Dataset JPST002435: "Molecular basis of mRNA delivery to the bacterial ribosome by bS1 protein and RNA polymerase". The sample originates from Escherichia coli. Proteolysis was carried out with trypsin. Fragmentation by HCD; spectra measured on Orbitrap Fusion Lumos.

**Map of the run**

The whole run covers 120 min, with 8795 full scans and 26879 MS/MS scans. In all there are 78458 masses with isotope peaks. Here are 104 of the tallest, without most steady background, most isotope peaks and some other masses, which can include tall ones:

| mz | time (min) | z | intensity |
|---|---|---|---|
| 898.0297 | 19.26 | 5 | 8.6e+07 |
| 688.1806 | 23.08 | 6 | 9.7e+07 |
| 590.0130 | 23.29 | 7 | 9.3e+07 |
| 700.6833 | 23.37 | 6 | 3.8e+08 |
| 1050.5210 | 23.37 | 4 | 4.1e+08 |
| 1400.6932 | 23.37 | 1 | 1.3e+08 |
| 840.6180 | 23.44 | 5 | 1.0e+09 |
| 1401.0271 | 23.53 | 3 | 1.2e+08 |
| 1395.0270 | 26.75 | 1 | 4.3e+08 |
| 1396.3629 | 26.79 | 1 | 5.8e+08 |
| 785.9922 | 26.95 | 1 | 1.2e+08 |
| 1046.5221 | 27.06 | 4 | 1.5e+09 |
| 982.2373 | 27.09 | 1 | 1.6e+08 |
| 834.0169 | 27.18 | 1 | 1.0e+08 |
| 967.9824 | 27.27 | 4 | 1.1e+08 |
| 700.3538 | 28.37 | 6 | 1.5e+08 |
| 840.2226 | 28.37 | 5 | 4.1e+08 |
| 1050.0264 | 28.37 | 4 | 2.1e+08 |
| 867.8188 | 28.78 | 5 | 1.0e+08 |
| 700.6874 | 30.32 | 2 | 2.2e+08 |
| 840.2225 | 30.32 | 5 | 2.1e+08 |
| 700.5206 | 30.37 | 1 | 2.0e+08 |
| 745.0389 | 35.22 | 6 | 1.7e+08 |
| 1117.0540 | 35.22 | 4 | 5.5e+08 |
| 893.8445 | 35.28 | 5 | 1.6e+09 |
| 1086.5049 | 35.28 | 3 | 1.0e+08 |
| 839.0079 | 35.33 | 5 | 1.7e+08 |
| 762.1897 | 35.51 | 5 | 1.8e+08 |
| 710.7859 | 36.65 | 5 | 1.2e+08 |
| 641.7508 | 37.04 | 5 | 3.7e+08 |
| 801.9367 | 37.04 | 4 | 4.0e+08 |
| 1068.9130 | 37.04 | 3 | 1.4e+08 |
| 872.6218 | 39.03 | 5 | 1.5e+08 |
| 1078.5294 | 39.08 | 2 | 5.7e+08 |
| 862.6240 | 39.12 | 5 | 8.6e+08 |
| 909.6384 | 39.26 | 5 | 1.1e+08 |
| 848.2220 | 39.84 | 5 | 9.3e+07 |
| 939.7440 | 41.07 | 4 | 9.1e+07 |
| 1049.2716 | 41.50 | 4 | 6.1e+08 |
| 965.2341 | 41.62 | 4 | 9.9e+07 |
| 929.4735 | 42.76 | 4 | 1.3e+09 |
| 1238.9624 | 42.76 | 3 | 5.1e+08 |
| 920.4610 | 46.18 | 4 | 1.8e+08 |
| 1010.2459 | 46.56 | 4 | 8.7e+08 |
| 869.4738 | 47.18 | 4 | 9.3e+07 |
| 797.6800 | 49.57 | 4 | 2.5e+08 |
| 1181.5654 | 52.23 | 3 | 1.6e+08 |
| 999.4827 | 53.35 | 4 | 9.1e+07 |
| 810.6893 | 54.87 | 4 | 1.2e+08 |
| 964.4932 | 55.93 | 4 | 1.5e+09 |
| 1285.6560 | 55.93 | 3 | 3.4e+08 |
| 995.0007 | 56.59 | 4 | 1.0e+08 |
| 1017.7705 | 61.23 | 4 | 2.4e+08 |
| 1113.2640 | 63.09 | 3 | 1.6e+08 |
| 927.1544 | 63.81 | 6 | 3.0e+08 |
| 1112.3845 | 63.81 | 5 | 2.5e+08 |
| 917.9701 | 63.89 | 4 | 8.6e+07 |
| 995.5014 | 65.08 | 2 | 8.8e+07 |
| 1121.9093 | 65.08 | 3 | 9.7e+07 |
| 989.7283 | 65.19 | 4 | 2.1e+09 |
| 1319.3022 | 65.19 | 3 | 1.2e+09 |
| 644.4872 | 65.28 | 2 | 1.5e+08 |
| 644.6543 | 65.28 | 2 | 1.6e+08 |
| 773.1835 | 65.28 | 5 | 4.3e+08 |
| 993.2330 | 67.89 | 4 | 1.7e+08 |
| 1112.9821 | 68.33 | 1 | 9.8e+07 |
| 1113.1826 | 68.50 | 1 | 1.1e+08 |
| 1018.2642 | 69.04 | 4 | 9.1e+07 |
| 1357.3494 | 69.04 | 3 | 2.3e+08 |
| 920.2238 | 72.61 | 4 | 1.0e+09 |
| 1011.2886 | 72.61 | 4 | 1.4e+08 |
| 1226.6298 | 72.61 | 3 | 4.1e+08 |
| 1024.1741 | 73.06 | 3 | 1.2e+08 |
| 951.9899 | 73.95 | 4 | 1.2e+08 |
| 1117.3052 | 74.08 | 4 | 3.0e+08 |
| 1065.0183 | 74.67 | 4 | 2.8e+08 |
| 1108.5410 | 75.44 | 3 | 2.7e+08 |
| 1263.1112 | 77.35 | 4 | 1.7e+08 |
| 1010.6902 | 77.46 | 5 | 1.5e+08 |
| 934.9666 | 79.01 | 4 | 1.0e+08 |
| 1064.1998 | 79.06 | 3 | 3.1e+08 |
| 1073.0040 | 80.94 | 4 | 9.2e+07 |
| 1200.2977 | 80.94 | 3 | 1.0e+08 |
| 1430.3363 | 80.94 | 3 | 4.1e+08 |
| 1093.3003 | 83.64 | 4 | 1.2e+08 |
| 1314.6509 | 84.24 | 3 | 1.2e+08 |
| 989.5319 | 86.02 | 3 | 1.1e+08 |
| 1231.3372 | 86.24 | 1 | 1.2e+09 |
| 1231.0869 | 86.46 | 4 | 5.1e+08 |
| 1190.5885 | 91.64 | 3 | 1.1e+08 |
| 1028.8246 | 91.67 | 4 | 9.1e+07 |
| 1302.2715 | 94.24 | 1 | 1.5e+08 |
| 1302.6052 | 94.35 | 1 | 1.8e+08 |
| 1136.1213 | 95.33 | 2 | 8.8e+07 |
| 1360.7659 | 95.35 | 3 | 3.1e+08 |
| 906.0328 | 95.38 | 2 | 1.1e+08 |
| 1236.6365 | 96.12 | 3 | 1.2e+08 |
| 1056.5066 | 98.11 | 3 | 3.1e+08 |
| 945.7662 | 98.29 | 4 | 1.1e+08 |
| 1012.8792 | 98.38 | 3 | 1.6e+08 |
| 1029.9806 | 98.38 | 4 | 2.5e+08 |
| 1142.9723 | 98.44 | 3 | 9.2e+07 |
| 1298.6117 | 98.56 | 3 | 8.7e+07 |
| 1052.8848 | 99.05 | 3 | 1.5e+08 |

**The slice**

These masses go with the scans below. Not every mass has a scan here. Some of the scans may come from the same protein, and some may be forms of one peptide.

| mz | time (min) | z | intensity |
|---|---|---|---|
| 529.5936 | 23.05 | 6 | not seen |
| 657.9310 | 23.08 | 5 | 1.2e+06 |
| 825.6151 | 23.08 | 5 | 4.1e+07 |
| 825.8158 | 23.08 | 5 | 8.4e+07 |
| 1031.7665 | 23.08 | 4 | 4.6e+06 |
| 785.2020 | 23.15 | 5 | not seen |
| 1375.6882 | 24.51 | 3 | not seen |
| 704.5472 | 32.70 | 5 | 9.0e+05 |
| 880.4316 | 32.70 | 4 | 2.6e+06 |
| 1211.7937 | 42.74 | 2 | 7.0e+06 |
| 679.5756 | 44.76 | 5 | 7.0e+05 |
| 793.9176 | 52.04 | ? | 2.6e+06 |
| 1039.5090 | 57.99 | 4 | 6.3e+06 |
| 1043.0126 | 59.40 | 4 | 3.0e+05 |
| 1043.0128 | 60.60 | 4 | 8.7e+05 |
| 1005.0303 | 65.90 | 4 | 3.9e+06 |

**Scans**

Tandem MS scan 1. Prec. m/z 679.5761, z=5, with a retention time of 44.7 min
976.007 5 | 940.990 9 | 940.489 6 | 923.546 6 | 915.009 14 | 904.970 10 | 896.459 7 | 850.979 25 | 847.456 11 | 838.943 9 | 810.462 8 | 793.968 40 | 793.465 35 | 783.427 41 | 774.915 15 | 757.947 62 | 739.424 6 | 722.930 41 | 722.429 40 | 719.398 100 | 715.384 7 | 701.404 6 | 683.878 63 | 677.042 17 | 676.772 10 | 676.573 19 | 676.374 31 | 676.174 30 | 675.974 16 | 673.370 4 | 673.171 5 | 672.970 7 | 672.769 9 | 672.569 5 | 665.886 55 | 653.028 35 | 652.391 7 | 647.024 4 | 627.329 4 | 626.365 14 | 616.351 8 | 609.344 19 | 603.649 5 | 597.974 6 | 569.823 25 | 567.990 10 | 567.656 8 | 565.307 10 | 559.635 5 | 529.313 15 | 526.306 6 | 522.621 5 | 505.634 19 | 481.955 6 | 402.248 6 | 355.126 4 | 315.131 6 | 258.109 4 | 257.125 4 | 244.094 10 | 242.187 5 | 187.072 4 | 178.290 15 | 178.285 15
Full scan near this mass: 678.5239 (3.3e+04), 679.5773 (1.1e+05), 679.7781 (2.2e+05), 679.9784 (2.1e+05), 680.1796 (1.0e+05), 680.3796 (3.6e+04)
Peak labels:
ion	m/z
y14++	719.398
y13++	683.878
b15++	757.947
b13++	665.886
y15++	783.427
b14++ iso1	722.930
b16++ iso1	793.968
b14++	722.429
b19+++	653.028
b16++	793.465
parent-NH3^5 iso1	676.374
parent-NH3^5	676.174
b17++	850.979
y11++	569.823
parent-NH3^5 iso2	676.573
b15+++	505.634
b12++	609.344
parent-H2O^5	675.974
y15-NH3++	774.915
b16+++	529.313
b18++	915.009
y12++	626.365
y16++	847.456
int(DQ)	244.094
y16+++	565.307
b17+++ iso1	567.990
y17++	904.970
parent-NH3^5 iso3	676.772
y18++ iso1	940.990
y16-NH3++	838.943
b17+++	567.656
y8	810.462
y6	652.391
y17-NH3++	896.459
y7	739.424
y9	923.546
int(ADQ)	315.131
y4	402.248
y18++	940.489
b14+++	481.955
y10++	526.306
y19++	976.007
y15+++	522.621
y17+++	603.649
int(AD)	187.072
y18+++	627.329
int(QQ)	257.125
int(AAD)	258.109
Ranked matches:
1) VKGNGVNQHVLAILAADQQADLSQLASHIGGLR (99%)

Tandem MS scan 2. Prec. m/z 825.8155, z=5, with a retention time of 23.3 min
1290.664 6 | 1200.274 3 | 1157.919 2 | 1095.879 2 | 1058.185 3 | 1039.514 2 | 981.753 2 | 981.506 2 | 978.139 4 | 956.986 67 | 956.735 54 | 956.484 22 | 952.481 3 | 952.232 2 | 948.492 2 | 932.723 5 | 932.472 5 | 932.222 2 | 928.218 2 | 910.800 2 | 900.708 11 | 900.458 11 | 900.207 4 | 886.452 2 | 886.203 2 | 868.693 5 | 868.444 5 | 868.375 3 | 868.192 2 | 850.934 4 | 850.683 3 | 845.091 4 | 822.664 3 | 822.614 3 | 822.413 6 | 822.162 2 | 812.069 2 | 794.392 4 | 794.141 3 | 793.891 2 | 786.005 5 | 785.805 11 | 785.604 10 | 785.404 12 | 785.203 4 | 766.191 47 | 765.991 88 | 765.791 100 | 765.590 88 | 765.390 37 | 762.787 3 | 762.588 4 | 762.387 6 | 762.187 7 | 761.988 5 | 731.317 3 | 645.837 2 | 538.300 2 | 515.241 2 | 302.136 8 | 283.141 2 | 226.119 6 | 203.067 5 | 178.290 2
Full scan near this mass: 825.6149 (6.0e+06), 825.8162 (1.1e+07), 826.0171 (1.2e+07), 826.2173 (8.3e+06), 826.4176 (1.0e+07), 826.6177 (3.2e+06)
Peak labels:
ion	m/z
y36^5 iso2	765.791
y36^5 iso3	765.991
y36^5 iso1	765.590
y36^5	765.390
y37^5 iso1	785.404
y37^5 iso3	785.805
y37^5 iso2	785.604
b3	302.136
y11	1290.664
b2	203.067
y37^5	785.203
y29+++	1058.185
y7	868.375
y6	731.317
y11++	645.837
y30+++	1095.879
y18++	1039.514
y4	515.241
Ranked matches:
1) SDVPQGAAILGAISGAHHVHQMAEHYGVPVILHTDHC[Carbamidomethyl]AK isolated at M+1 (55%)
2) another sequence or form (45%)

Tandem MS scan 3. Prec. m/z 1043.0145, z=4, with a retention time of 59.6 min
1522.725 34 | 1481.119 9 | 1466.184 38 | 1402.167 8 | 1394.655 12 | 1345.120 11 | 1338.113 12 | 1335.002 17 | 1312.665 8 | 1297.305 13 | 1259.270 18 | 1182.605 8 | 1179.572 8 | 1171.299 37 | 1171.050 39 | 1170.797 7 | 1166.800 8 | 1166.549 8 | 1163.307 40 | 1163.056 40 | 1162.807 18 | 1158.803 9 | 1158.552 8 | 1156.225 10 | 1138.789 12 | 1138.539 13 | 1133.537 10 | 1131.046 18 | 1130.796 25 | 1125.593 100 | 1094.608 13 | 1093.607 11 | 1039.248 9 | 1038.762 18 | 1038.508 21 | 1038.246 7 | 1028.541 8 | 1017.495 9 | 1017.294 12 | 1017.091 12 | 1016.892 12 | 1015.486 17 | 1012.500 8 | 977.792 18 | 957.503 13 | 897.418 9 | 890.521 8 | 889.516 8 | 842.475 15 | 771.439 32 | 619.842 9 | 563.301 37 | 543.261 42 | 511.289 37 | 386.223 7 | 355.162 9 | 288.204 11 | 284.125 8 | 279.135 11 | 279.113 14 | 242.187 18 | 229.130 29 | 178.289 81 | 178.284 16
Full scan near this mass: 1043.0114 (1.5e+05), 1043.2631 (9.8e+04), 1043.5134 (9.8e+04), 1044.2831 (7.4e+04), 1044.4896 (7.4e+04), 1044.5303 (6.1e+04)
Peak labels:
ion	m/z
y11	1125.593
b27++	1466.184
y11++	563.301
b28++	1522.725
y7	771.439
parent-H2O++++	1038.508
b27+++	977.792
parent-NH3++++	1038.762
b28+++	1015.486
y8	842.475
y9	957.503
b25++	1338.113
b26++	1394.655
y2	288.204
b32+++	1133.537
b16++	897.418
y12++	619.842
int(PADA)	355.162
y10	1028.541
int(GEP)	284.125
y7++	386.223
Ranked matches:
1) LRGEPSEGMLC[Carbamidomethyl]SFSELGISDDHSGIIE[Methyl]LPADAPIGTDIR (30%)
2) another sequence or form (70%)

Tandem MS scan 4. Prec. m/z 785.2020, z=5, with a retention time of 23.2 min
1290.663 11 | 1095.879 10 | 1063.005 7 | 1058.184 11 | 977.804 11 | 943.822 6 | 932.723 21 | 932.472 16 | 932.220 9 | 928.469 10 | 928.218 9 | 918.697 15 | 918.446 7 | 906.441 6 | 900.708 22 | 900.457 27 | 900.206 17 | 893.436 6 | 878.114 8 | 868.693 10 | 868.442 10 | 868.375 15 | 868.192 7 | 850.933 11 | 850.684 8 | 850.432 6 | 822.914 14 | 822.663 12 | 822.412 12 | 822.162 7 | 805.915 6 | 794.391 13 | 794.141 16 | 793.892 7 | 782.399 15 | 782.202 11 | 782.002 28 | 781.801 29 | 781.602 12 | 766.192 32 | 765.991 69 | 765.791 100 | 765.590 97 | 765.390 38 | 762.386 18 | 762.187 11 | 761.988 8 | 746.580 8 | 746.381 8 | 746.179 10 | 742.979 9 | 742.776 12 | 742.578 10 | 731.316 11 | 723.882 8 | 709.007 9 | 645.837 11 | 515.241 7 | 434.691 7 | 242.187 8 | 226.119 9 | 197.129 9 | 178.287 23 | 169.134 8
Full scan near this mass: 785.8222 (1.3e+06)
Peak labels:
ion	m/z
y36^5 iso2	765.791
y36^5 iso1	765.590
y36^5 iso3	765.991
y36^5	765.390
parent-NH3^5	781.801
parent-NH3^5 iso1	782.002
y7	868.375
parent-NH3^5 iso3	782.399
parent-H2O^5	781.602
y29+++	1058.184
y26+++	977.804
y6	731.316
y11	1290.663
y11++	645.837
parent-NH3^5 iso2	782.202
y30+++	1095.879
b2	197.129
b26+++	878.114
y13++	723.882
a2	169.134
y7++	434.691
y4	515.241
Ranked matches:
1) VPQGAAILGAISGAHHVHQMAEHYGVPVILHTDHC[Carbamidomethyl]AK (90%)

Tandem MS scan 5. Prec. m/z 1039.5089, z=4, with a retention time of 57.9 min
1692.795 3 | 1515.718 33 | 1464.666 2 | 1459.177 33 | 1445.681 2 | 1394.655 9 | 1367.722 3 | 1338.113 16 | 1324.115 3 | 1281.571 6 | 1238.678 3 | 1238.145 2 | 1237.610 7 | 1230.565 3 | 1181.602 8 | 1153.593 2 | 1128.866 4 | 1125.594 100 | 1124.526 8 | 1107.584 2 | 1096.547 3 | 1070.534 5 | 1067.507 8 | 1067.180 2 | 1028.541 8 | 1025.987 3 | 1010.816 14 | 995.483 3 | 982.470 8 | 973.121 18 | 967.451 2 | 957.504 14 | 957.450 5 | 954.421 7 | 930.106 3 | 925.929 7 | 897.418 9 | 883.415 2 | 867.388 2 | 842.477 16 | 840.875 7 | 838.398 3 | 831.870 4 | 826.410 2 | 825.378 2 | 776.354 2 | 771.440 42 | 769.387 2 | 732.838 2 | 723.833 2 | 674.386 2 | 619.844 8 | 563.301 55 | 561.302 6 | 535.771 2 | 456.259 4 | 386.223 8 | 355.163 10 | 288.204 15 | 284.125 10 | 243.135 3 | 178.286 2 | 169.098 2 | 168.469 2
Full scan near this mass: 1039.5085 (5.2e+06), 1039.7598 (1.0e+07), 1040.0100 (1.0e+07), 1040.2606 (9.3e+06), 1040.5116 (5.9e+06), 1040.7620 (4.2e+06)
Peak labels:
ion	m/z
y11	1125.594
y11++	563.301
y7	771.440
b28++	1515.718
b27++	1459.177
b27+++	973.121
b25++	1338.113
y8	842.477
y2	288.204
b28+++	1010.816
y9	957.504
int(GEP)	284.125
int(PADA)	355.163
b16++	897.418
b26++	1394.655
y7++	386.223
y10	1028.541
y12++	619.844
y23++	1181.602
b18++	982.470
b15++	840.875
b17++	925.929
y5	561.302
b24++	1281.571
b9	957.450
b10	1070.534
b15-H2O++	831.870
b4	456.259
b32+++	1128.866
b26+++	930.106
y21++	1096.547
y13	1367.722
y12	1238.678
int(EL)	243.135
b19++	1025.987
b11	1230.565
b32++	1692.795
b14++	776.354
y6	674.386
b13++	732.838
b13-H2O++	723.833
int(PA)	169.098
b13	1464.666
y24++	1238.145
b7	769.387
b10++	535.771
y11-H2O	1107.584
b8	826.410
Ranked matches:
1) LRGEPSEGMLC[Carbamidomethyl]SFSELGISDDHSGIIELPADAPIGTDIR (99%)

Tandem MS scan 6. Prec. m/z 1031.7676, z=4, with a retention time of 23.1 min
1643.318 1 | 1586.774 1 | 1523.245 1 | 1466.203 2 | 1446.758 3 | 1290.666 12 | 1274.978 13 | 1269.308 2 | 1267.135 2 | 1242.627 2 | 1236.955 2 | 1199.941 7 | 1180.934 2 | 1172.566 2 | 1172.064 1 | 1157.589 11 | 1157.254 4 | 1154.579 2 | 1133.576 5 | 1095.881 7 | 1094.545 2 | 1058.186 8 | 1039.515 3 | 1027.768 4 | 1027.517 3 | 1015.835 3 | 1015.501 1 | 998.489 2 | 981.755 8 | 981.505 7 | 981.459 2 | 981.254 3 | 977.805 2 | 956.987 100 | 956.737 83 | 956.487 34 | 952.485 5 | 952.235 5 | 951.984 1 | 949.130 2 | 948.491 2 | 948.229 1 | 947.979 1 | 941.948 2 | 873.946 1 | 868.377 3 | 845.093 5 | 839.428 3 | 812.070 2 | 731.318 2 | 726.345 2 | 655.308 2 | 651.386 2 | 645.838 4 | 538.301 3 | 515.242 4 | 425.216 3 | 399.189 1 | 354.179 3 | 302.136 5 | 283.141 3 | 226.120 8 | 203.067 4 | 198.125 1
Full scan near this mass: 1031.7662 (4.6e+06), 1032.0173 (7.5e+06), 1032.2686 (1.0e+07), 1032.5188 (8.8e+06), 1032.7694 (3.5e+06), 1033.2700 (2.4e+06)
Relative to scan 4, this peptide measures about 202.07 Da heavier. Recurring here: scan 4's y4, y6, y7, y11, y11++, y29+++ and y30+++. Shifted by that mass: that scan's b2 to 399.189 (b4 here).
Peak labels:
ion	m/z
y36++++ iso2	956.987
y36++++ iso1	956.737
y36++++	956.487
y36+++	1274.978
y11	1290.666
y32+++ iso1	1157.589
y29+++	1058.186
y37++++ iso2	981.755
y34+++	1199.941
y37++++ iso1	981.505
y30+++	1095.881
b3	302.136
y31+++	1133.576
y32+++	1157.254
y4	515.242
b2	203.067
y11++	645.838
parent-NH3++++ iso1	1027.768
int(PQGAAI)	538.301
y37++++	981.254
int(PQGA)	354.179
parent-NH3++++	1027.517
y7	868.377
y18++	1039.515
int(PQGAA)	425.216
y27+++ iso1	1015.835
y13	1446.758
b9	839.428
int(PQG)	283.141
b8	726.345
y20++ iso1	1172.566
b7	655.308
y35+++	1242.627
y33+++	1180.934
y8	981.459
y6	731.318
y9	1094.545
y27+++	1015.501
b4	399.189
y20++	1172.064
y29++	1586.774
y15++	873.946
y30++	1643.318
Ranked matches:
1) SDVPQGAAILGAISGAHHVHQMAEHYGVPVILHTDHC[Carbamidomethyl]AK (99%)

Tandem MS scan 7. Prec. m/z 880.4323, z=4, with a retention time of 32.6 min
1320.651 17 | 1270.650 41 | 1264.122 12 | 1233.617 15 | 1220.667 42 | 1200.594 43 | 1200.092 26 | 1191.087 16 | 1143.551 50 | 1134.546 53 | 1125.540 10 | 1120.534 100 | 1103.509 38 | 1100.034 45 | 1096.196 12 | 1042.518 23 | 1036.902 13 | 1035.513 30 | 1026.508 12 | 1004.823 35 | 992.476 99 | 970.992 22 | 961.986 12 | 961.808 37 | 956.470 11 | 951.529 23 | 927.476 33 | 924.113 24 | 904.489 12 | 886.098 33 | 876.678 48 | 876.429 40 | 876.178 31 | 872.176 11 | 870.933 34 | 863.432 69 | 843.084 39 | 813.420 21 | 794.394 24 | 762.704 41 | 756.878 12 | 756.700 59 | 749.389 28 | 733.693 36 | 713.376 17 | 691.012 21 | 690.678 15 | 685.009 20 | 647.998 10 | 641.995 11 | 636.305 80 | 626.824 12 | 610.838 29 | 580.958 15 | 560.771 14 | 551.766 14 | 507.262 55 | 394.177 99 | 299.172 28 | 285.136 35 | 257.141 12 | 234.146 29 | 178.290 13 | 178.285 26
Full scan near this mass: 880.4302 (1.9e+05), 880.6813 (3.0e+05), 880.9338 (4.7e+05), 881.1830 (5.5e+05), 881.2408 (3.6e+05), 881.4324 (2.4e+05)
Peak labels:
ion	m/z
y9	1120.534
y3	394.177
y8	992.476
y5	636.305
y7	863.432
y4	507.262
b21-H2O++	1134.546
b21++	1143.551
parent-NH3++++ iso2	876.678
b20++	1100.034
b22++ iso1	1200.594
b21+++	762.704
parent-NH3++++ iso1	876.429
b23+++	843.084
y9-NH3	1103.509
b26+++	961.808
b20+++	733.693
b27+++	1004.823
b2	285.136
b16++	870.933
b17++	927.476
b24+++	886.098
parent-NH3++++	876.178
b19++	1035.513
y2	234.146
y6	749.389
b22++	1200.092
b25+++	924.113
b28+++	1042.518
b18++	970.992
b19+++ iso1	691.012
b15++	813.420
y11	1320.651
b7	713.376
b22-H2O++	1191.087
y10	1233.617
b19+++	690.678
b16+++	580.958
y9++	560.771
y9-H2O++	551.766
a2	257.141
b18-H2O++	961.986
b23++	1264.122
b19-H2O++	1026.508
b14++	756.878
Ranked matches:
1) HFAATGKPLFSSHMIDLSEESLQENIEIC[Carbamidomethyl]SK (99%)

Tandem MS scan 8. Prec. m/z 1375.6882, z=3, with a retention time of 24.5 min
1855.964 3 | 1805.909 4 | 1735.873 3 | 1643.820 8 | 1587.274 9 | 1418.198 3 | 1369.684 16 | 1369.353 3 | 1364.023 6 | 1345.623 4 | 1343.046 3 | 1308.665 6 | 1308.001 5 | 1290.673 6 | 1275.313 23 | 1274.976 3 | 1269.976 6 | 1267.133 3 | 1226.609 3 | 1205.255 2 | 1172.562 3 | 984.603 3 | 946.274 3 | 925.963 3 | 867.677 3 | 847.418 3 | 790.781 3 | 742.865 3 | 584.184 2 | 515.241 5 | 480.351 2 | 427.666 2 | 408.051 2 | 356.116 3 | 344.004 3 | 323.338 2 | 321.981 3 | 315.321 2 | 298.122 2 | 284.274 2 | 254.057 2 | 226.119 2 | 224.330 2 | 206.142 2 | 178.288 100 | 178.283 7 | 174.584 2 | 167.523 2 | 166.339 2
Compared with scan 6, the neutral mass is about 1.00 Da heavier. The peaks in common include that scan's y4 and y11. Shifted by that mass, divided by the ion's charge: scan 6's y20++ to 1172.562, y29++ to 1587.274, y30++ to 1643.820, y36+++ to 1275.313.
Peak labels:
ion	m/z
y36+++	1275.313
parent-H2O+++	1369.684
y29++	1587.274
y30++	1643.820
y11	1290.673
y4	515.241
b35++	1805.909
y20++	1172.562
y32++	1735.873
b28++	1418.198
Ranked matches:
1) SDVPQGAAILGAISGAHHVHQ[Deamidated]MAEHYGVPVILHTDHC[Carbamidomethyl]AK (50%)
2) another sequence or form (50%)

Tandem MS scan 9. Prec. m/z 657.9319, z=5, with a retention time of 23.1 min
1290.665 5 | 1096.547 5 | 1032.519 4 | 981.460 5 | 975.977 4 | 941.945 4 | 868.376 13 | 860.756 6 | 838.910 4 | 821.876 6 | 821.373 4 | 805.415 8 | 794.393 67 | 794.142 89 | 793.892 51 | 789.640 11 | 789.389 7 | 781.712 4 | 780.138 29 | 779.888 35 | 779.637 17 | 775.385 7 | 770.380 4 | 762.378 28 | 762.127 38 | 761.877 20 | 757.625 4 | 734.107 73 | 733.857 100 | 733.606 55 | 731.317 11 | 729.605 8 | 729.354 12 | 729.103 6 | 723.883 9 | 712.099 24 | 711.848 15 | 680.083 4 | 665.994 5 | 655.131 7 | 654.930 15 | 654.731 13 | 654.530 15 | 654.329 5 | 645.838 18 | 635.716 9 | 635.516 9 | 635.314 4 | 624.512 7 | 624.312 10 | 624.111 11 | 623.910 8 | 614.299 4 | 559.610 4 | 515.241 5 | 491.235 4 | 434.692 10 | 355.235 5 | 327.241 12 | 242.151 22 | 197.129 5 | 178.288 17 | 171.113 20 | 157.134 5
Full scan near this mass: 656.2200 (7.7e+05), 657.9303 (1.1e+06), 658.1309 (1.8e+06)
Compared with scan 4, this peptide measures about 636.35 Da lighter. Shared peaks include that scan's y4, y6, y7, y7++, y11, y11++ and y13++. Shifted by that mass, divided by the ion's charge: scan 4's b26+++ to 665.994 (b19+++ here).
Peak labels:
ion	m/z
b3	242.151
b2	171.113
y11++	645.838
parent-NH3^5 iso2	654.930
parent-NH3^5	654.530
parent-NH3^5 iso1	654.731
y7	868.376
a4	327.241
y28^5 iso1	624.111
y6	731.317
y28^5 iso2	624.312
y7++	434.692
y29^5 iso1	635.516
y29^5 iso2	635.716
y13++	723.883
y28^5	623.910
y14++	805.415
y28^5 iso3	624.512
parent-NH3^5 iso3	655.131
y8	981.460
y4	515.241
y11	1290.665
b4	355.235
b19+++	665.994
parent-H2O^5	654.329
b21++	1096.547
b16+++	559.610
b15++	770.380
y20+++	781.712
y8++	491.235
b16++	838.910
y29^5	635.314
Ranked matches:
1) LGAISGAHHVHQMAEHYGVPVILHTDHC[Carbamidomethyl]AK (90%)

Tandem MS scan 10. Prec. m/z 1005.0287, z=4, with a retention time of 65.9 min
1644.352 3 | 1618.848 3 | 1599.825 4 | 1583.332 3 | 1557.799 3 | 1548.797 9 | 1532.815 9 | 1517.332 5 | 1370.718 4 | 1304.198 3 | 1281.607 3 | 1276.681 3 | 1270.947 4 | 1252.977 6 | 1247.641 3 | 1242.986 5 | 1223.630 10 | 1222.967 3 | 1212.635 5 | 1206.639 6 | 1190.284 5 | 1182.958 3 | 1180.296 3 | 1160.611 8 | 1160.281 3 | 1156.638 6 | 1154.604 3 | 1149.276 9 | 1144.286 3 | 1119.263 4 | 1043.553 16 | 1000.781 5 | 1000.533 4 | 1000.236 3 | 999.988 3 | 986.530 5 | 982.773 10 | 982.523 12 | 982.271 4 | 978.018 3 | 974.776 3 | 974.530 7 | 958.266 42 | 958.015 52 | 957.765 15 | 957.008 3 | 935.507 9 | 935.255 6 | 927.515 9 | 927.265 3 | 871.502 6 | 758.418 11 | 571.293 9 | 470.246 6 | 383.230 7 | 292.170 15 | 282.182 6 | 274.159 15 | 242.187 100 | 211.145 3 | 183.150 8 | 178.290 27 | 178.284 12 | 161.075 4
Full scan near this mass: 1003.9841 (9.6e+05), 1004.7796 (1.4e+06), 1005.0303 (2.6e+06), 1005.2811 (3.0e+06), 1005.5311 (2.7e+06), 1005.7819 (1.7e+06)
Peak labels: -
Ranked matches: unknown

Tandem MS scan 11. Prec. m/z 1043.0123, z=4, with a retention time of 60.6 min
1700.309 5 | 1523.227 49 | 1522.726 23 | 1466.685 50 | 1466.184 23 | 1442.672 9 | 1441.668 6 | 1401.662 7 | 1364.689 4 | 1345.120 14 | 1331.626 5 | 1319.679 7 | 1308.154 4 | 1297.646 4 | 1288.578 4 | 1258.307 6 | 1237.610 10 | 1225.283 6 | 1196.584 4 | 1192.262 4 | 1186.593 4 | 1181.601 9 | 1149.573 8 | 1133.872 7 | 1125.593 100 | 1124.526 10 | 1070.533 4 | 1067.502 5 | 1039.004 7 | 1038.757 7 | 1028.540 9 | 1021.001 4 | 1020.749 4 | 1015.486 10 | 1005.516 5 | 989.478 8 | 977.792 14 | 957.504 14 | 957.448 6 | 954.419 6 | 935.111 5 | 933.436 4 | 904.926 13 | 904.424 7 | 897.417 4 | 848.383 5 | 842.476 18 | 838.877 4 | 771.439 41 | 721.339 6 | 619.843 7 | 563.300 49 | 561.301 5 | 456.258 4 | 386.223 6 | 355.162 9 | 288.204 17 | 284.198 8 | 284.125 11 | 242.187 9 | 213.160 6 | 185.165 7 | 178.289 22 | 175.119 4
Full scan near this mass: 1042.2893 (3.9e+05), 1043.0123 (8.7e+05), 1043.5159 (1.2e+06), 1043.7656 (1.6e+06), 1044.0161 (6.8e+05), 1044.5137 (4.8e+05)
Peak labels:
ion	m/z
y11	1125.593
b27++ iso1	1466.685
b28++ iso1	1523.227
y11++	563.300
y7	771.439
b27++	1466.184
b28++	1522.726
y8	842.476
y2	288.204
b27+++	977.792
y9	957.504
b25++	1345.120
b16++ iso1	904.926
int(GEP)	284.125
b28+++	1015.486
y10	1028.540
int(PADA)	355.162
y23++	1181.601
int(LGI)	284.198
b18++	989.478
y12++	619.843
parent-NH3++++	1038.757
b16++	904.424
b26++	1401.662
parent-NH3++++ iso1	1039.004
y7++	386.223
b9	957.448
y5	561.301
b10	1070.533
b4	456.258
b24++	1288.578
y1	175.119
b15-H2O++	838.877
Ranked matches:
1) LRGEPSEGMLC[Carbamidomethyl]SFSE[Methyl]LGISDDHSGIIELPADAPIGTDIR (35%)
2) another sequence or form (65%)

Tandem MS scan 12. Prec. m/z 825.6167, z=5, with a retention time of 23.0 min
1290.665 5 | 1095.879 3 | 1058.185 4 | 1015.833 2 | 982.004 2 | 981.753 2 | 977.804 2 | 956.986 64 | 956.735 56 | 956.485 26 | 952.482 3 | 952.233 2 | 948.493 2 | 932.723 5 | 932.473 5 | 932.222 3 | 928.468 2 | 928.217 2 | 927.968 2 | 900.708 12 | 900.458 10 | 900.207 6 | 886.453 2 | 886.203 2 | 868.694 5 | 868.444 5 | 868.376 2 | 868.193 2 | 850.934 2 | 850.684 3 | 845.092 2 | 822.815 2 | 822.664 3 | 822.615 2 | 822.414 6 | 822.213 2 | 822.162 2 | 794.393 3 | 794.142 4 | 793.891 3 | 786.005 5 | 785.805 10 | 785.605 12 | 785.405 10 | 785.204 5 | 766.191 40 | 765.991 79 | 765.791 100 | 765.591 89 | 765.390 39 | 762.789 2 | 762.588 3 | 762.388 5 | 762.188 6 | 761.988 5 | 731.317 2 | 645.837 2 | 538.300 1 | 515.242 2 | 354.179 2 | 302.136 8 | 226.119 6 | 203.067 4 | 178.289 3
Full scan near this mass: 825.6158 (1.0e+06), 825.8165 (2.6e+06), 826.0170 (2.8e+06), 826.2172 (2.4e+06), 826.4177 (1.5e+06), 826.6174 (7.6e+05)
Same neutral mass as scan 6, at another charge and at about the same time. The peaks in common include that scan's b3, y4, y6, y7, y11, y11++, y29+++ and y30+++.
Peak labels:
ion	m/z
y36^5 iso2	765.791
y36^5 iso1	765.591
y36^5 iso3	765.991
y36^5	765.390
y37^5 iso2	785.605
y37^5 iso1	785.405
y37^5 iso3	785.805
b3	302.136
parent-NH3^5 iso1	822.414
y37^5	785.204
y11	1290.665
b2	203.067
y29+++	1058.185
y30+++	1095.879
y7	868.376
y11++	645.837
parent-NH3^5 iso2	822.615
parent-NH3^5	822.213
y6	731.317
parent-NH3^5 iso3	822.815
y4	515.242
Ranked matches:
1) SDVPQGAAILGAISGAHHVHQMAEHYGVPVILHTDHC[Carbamidomethyl]AK (60%)
2) another sequence or form (40%)

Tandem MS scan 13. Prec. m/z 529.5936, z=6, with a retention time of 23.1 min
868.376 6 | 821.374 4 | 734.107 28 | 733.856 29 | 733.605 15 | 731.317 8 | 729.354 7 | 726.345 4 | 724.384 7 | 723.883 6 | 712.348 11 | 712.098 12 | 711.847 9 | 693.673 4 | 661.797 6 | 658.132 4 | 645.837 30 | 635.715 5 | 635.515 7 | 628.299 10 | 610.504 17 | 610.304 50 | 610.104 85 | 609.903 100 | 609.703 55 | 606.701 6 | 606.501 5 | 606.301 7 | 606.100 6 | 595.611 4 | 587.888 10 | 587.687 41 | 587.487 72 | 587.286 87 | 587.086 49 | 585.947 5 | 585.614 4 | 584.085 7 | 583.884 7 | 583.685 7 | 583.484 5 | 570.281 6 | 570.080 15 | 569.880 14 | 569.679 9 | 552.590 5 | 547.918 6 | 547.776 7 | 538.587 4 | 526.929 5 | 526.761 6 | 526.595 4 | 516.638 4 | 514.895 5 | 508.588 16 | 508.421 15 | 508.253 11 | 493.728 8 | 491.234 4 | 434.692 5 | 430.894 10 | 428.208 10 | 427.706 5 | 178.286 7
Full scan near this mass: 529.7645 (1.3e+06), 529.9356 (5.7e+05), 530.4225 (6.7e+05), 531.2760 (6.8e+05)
Compared with scan 9, the neutral mass is about 113.11 Da lighter. Recurring here: that scan's y6, y7, y7++, y8++, y11++ and y13++. Moved by the same mass, divided by the ion's charge: that scan's b19+++ to 628.299 (b18+++ here).
Peak labels:
ion	m/z
y11++	645.837
y27^6 iso2	508.588
y27^6 iso1	508.421
y27^6	508.253
y11+++	430.894
b18+++	628.299
y6	731.317
y9++	547.776
y13++ iso1	724.384
y13++	723.883
y7	868.376
parent-NH3^6	526.761
y7++	434.692
parent-NH3^6 iso1	526.929
b20+++	693.673
parent-H2O^6	526.595
y8++	491.234
Ranked matches:
1) GAISGAHHVHQMAEHYGVPVILHTDHC[Carbamidomethyl]AK (55%)
2) another sequence or form (45%)

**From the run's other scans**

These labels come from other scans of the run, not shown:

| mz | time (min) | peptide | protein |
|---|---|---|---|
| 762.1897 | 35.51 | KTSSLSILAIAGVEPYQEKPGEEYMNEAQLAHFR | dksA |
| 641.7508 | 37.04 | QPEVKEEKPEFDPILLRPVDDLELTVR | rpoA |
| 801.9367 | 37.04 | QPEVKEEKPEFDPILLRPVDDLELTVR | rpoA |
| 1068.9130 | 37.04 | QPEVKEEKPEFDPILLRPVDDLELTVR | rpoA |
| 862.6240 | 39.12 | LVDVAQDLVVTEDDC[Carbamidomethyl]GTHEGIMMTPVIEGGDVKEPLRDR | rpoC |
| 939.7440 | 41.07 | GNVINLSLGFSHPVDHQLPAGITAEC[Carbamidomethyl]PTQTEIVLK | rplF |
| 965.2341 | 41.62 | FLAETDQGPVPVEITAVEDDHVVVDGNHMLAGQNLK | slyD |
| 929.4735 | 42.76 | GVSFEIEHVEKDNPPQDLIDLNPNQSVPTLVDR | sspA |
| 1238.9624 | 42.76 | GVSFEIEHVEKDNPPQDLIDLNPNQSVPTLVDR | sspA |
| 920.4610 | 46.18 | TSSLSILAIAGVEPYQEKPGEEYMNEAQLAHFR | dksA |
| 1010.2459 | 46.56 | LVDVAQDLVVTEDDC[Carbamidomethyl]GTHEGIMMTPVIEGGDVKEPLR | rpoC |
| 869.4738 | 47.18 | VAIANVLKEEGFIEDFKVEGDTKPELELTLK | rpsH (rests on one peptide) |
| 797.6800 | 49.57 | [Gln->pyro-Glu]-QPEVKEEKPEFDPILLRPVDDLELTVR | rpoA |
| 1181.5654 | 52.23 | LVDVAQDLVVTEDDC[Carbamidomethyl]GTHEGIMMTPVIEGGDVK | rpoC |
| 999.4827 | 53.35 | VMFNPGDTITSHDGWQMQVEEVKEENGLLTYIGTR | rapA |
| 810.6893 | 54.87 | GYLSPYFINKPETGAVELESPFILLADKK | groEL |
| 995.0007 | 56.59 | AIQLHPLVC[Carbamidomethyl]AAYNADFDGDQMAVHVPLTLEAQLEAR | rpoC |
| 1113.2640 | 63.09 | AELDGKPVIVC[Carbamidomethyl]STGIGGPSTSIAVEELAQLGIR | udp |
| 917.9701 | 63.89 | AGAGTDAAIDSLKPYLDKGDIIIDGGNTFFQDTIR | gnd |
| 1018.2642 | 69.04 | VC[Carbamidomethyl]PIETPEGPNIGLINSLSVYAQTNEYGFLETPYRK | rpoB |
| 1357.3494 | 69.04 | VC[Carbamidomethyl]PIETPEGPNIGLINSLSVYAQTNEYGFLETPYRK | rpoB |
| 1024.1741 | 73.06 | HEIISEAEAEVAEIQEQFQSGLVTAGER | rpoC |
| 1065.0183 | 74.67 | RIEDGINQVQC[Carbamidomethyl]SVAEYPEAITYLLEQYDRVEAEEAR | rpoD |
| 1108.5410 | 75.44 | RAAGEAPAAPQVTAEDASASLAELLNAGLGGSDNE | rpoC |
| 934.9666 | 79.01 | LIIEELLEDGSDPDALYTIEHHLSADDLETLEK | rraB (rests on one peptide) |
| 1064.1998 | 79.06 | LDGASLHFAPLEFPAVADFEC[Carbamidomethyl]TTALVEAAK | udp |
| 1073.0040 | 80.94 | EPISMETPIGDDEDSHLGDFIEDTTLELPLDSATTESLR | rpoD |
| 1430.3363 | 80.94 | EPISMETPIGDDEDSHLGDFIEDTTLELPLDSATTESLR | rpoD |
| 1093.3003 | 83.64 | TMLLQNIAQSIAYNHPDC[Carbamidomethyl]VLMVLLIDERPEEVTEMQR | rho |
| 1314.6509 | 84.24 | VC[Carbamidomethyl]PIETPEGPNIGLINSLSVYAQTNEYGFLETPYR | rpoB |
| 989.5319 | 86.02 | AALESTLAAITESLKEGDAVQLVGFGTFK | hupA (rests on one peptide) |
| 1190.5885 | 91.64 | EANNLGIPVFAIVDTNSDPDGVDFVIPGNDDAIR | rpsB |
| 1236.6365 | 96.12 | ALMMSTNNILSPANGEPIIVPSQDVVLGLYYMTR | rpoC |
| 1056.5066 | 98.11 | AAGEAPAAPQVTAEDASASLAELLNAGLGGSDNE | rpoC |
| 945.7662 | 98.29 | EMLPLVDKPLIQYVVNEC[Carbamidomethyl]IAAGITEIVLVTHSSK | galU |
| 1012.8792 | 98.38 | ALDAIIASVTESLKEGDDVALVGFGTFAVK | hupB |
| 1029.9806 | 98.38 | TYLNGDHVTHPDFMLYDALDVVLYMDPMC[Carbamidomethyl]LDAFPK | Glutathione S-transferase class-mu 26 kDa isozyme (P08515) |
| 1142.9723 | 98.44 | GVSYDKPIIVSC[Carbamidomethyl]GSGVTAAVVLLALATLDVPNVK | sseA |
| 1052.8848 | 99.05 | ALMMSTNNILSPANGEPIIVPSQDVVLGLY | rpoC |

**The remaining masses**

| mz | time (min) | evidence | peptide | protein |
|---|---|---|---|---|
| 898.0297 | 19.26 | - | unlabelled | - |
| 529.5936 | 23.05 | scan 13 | GAISGAHHVHQMAEHYGVPVILHTDHC[Carbamidomethyl]AK (uncertain) | fbaA, if the peptide is right |
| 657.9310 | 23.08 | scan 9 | LGAISGAHHVHQMAEHYGVPVILHTDHC[Carbamidomethyl]AK | fbaA |
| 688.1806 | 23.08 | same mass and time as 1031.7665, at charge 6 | SDVPQGAAILGAISGAHHVHQMAEHYGVPVILHTDHC[Carbamidomethyl]AK | fbaA |
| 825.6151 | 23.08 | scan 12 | SDVPQGAAILGAISGAHHVHQMAEHYGVPVILHTDHC[Carbamidomethyl]AK (uncertain) | fbaA, if the peptide is right |
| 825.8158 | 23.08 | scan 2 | SDVPQGAAILGAISGAHHVHQMAEHYGVPVILHTDHC[Carbamidomethyl]AK isolated at M+1 (uncertain) | fbaA, if the peptide is right |
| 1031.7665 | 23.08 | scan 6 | SDVPQGAAILGAISGAHHVHQMAEHYGVPVILHTDHC[Carbamidomethyl]AK | fbaA |
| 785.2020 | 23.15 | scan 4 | VPQGAAILGAISGAHHVHQMAEHYGVPVILHTDHC[Carbamidomethyl]AK | fbaA |
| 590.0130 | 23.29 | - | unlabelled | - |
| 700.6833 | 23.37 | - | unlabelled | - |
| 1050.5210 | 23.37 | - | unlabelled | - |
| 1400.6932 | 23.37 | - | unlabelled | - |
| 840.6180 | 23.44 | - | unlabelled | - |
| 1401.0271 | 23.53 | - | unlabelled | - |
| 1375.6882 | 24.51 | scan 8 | SDVPQGAAILGAISGAHHVHQ[Deamidated]MAEHYGVPVILHTDHC[Carbamidomethyl]AK (uncertain) | fbaA, if the peptide is right |
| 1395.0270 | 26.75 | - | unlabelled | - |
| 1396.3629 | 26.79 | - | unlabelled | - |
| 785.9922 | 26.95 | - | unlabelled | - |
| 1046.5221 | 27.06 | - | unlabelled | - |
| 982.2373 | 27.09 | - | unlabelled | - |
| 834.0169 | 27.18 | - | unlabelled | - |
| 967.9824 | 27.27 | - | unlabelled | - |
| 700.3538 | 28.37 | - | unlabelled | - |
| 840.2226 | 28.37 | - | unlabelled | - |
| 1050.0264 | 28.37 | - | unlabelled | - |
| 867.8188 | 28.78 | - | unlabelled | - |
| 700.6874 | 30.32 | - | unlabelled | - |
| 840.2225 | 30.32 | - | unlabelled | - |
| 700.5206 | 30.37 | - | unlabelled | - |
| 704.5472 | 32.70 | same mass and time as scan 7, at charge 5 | HFAATGKPLFSSHMIDLSEESLQENIEIC[Carbamidomethyl]SK | fbaA |
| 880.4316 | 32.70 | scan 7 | HFAATGKPLFSSHMIDLSEESLQENIEIC[Carbamidomethyl]SK | fbaA |
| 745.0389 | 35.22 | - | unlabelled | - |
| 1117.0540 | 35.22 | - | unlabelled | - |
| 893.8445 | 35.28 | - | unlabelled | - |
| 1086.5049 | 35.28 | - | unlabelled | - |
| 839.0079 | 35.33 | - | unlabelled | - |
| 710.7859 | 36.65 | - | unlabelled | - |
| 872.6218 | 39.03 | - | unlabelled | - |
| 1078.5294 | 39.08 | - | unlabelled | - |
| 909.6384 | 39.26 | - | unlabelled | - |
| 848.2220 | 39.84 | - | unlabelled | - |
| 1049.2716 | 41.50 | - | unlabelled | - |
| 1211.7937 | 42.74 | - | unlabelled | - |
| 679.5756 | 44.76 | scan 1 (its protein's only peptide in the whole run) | VKGNGVNQHVLAILAADQQADLSQLASHIGGLR | proXp-y (rests on one peptide) |
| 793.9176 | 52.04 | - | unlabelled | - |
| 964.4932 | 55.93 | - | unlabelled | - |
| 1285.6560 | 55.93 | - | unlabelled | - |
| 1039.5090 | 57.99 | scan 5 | LRGEPSEGMLC[Carbamidomethyl]SFSELGISDDHSGIIELPADAPIGTDIR | pheT |
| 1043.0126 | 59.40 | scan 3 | LRGEPSEGMLC[Carbamidomethyl]SFSELGISDDHSGIIE[Methyl]LPADAPIGTDIR (only a guess) | pheT, if the peptide is right |
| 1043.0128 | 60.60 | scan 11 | LRGEPSEGMLC[Carbamidomethyl]SFSE[Methyl]LGISDDHSGIIELPADAPIGTDIR (only a guess) | pheT, if the peptide is right |
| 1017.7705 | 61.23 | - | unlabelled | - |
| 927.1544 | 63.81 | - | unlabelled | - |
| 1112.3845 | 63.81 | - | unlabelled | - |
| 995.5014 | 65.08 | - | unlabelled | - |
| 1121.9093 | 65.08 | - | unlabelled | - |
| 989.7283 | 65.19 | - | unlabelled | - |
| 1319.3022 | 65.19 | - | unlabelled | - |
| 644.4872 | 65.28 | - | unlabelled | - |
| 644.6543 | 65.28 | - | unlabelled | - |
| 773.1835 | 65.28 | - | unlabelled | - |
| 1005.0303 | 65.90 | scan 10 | unlabelled | - |
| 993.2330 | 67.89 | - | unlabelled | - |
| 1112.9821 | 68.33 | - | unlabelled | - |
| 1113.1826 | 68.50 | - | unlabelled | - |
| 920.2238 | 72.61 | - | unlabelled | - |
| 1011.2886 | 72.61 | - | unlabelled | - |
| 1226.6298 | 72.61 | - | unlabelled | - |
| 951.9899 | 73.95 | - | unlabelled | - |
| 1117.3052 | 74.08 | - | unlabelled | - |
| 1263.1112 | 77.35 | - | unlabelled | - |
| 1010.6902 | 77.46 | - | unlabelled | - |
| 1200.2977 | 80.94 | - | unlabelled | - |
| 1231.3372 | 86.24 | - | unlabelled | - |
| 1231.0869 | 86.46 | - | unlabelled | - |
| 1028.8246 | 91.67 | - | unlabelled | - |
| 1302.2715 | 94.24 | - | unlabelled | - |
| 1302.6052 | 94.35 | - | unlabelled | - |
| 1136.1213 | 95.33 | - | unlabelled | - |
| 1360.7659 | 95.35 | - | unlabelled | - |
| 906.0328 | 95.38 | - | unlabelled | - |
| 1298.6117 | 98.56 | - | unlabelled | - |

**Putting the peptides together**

- Scans 4, 6, 7 and 9: 4 peptides of Fructose-bisphosphate aldolase class 2 (fbaA, P0AB72). These scans cover residues 76-114 and 130-160 of its 359 residues. Scans 2, 8, 12 and 13 may belong here too.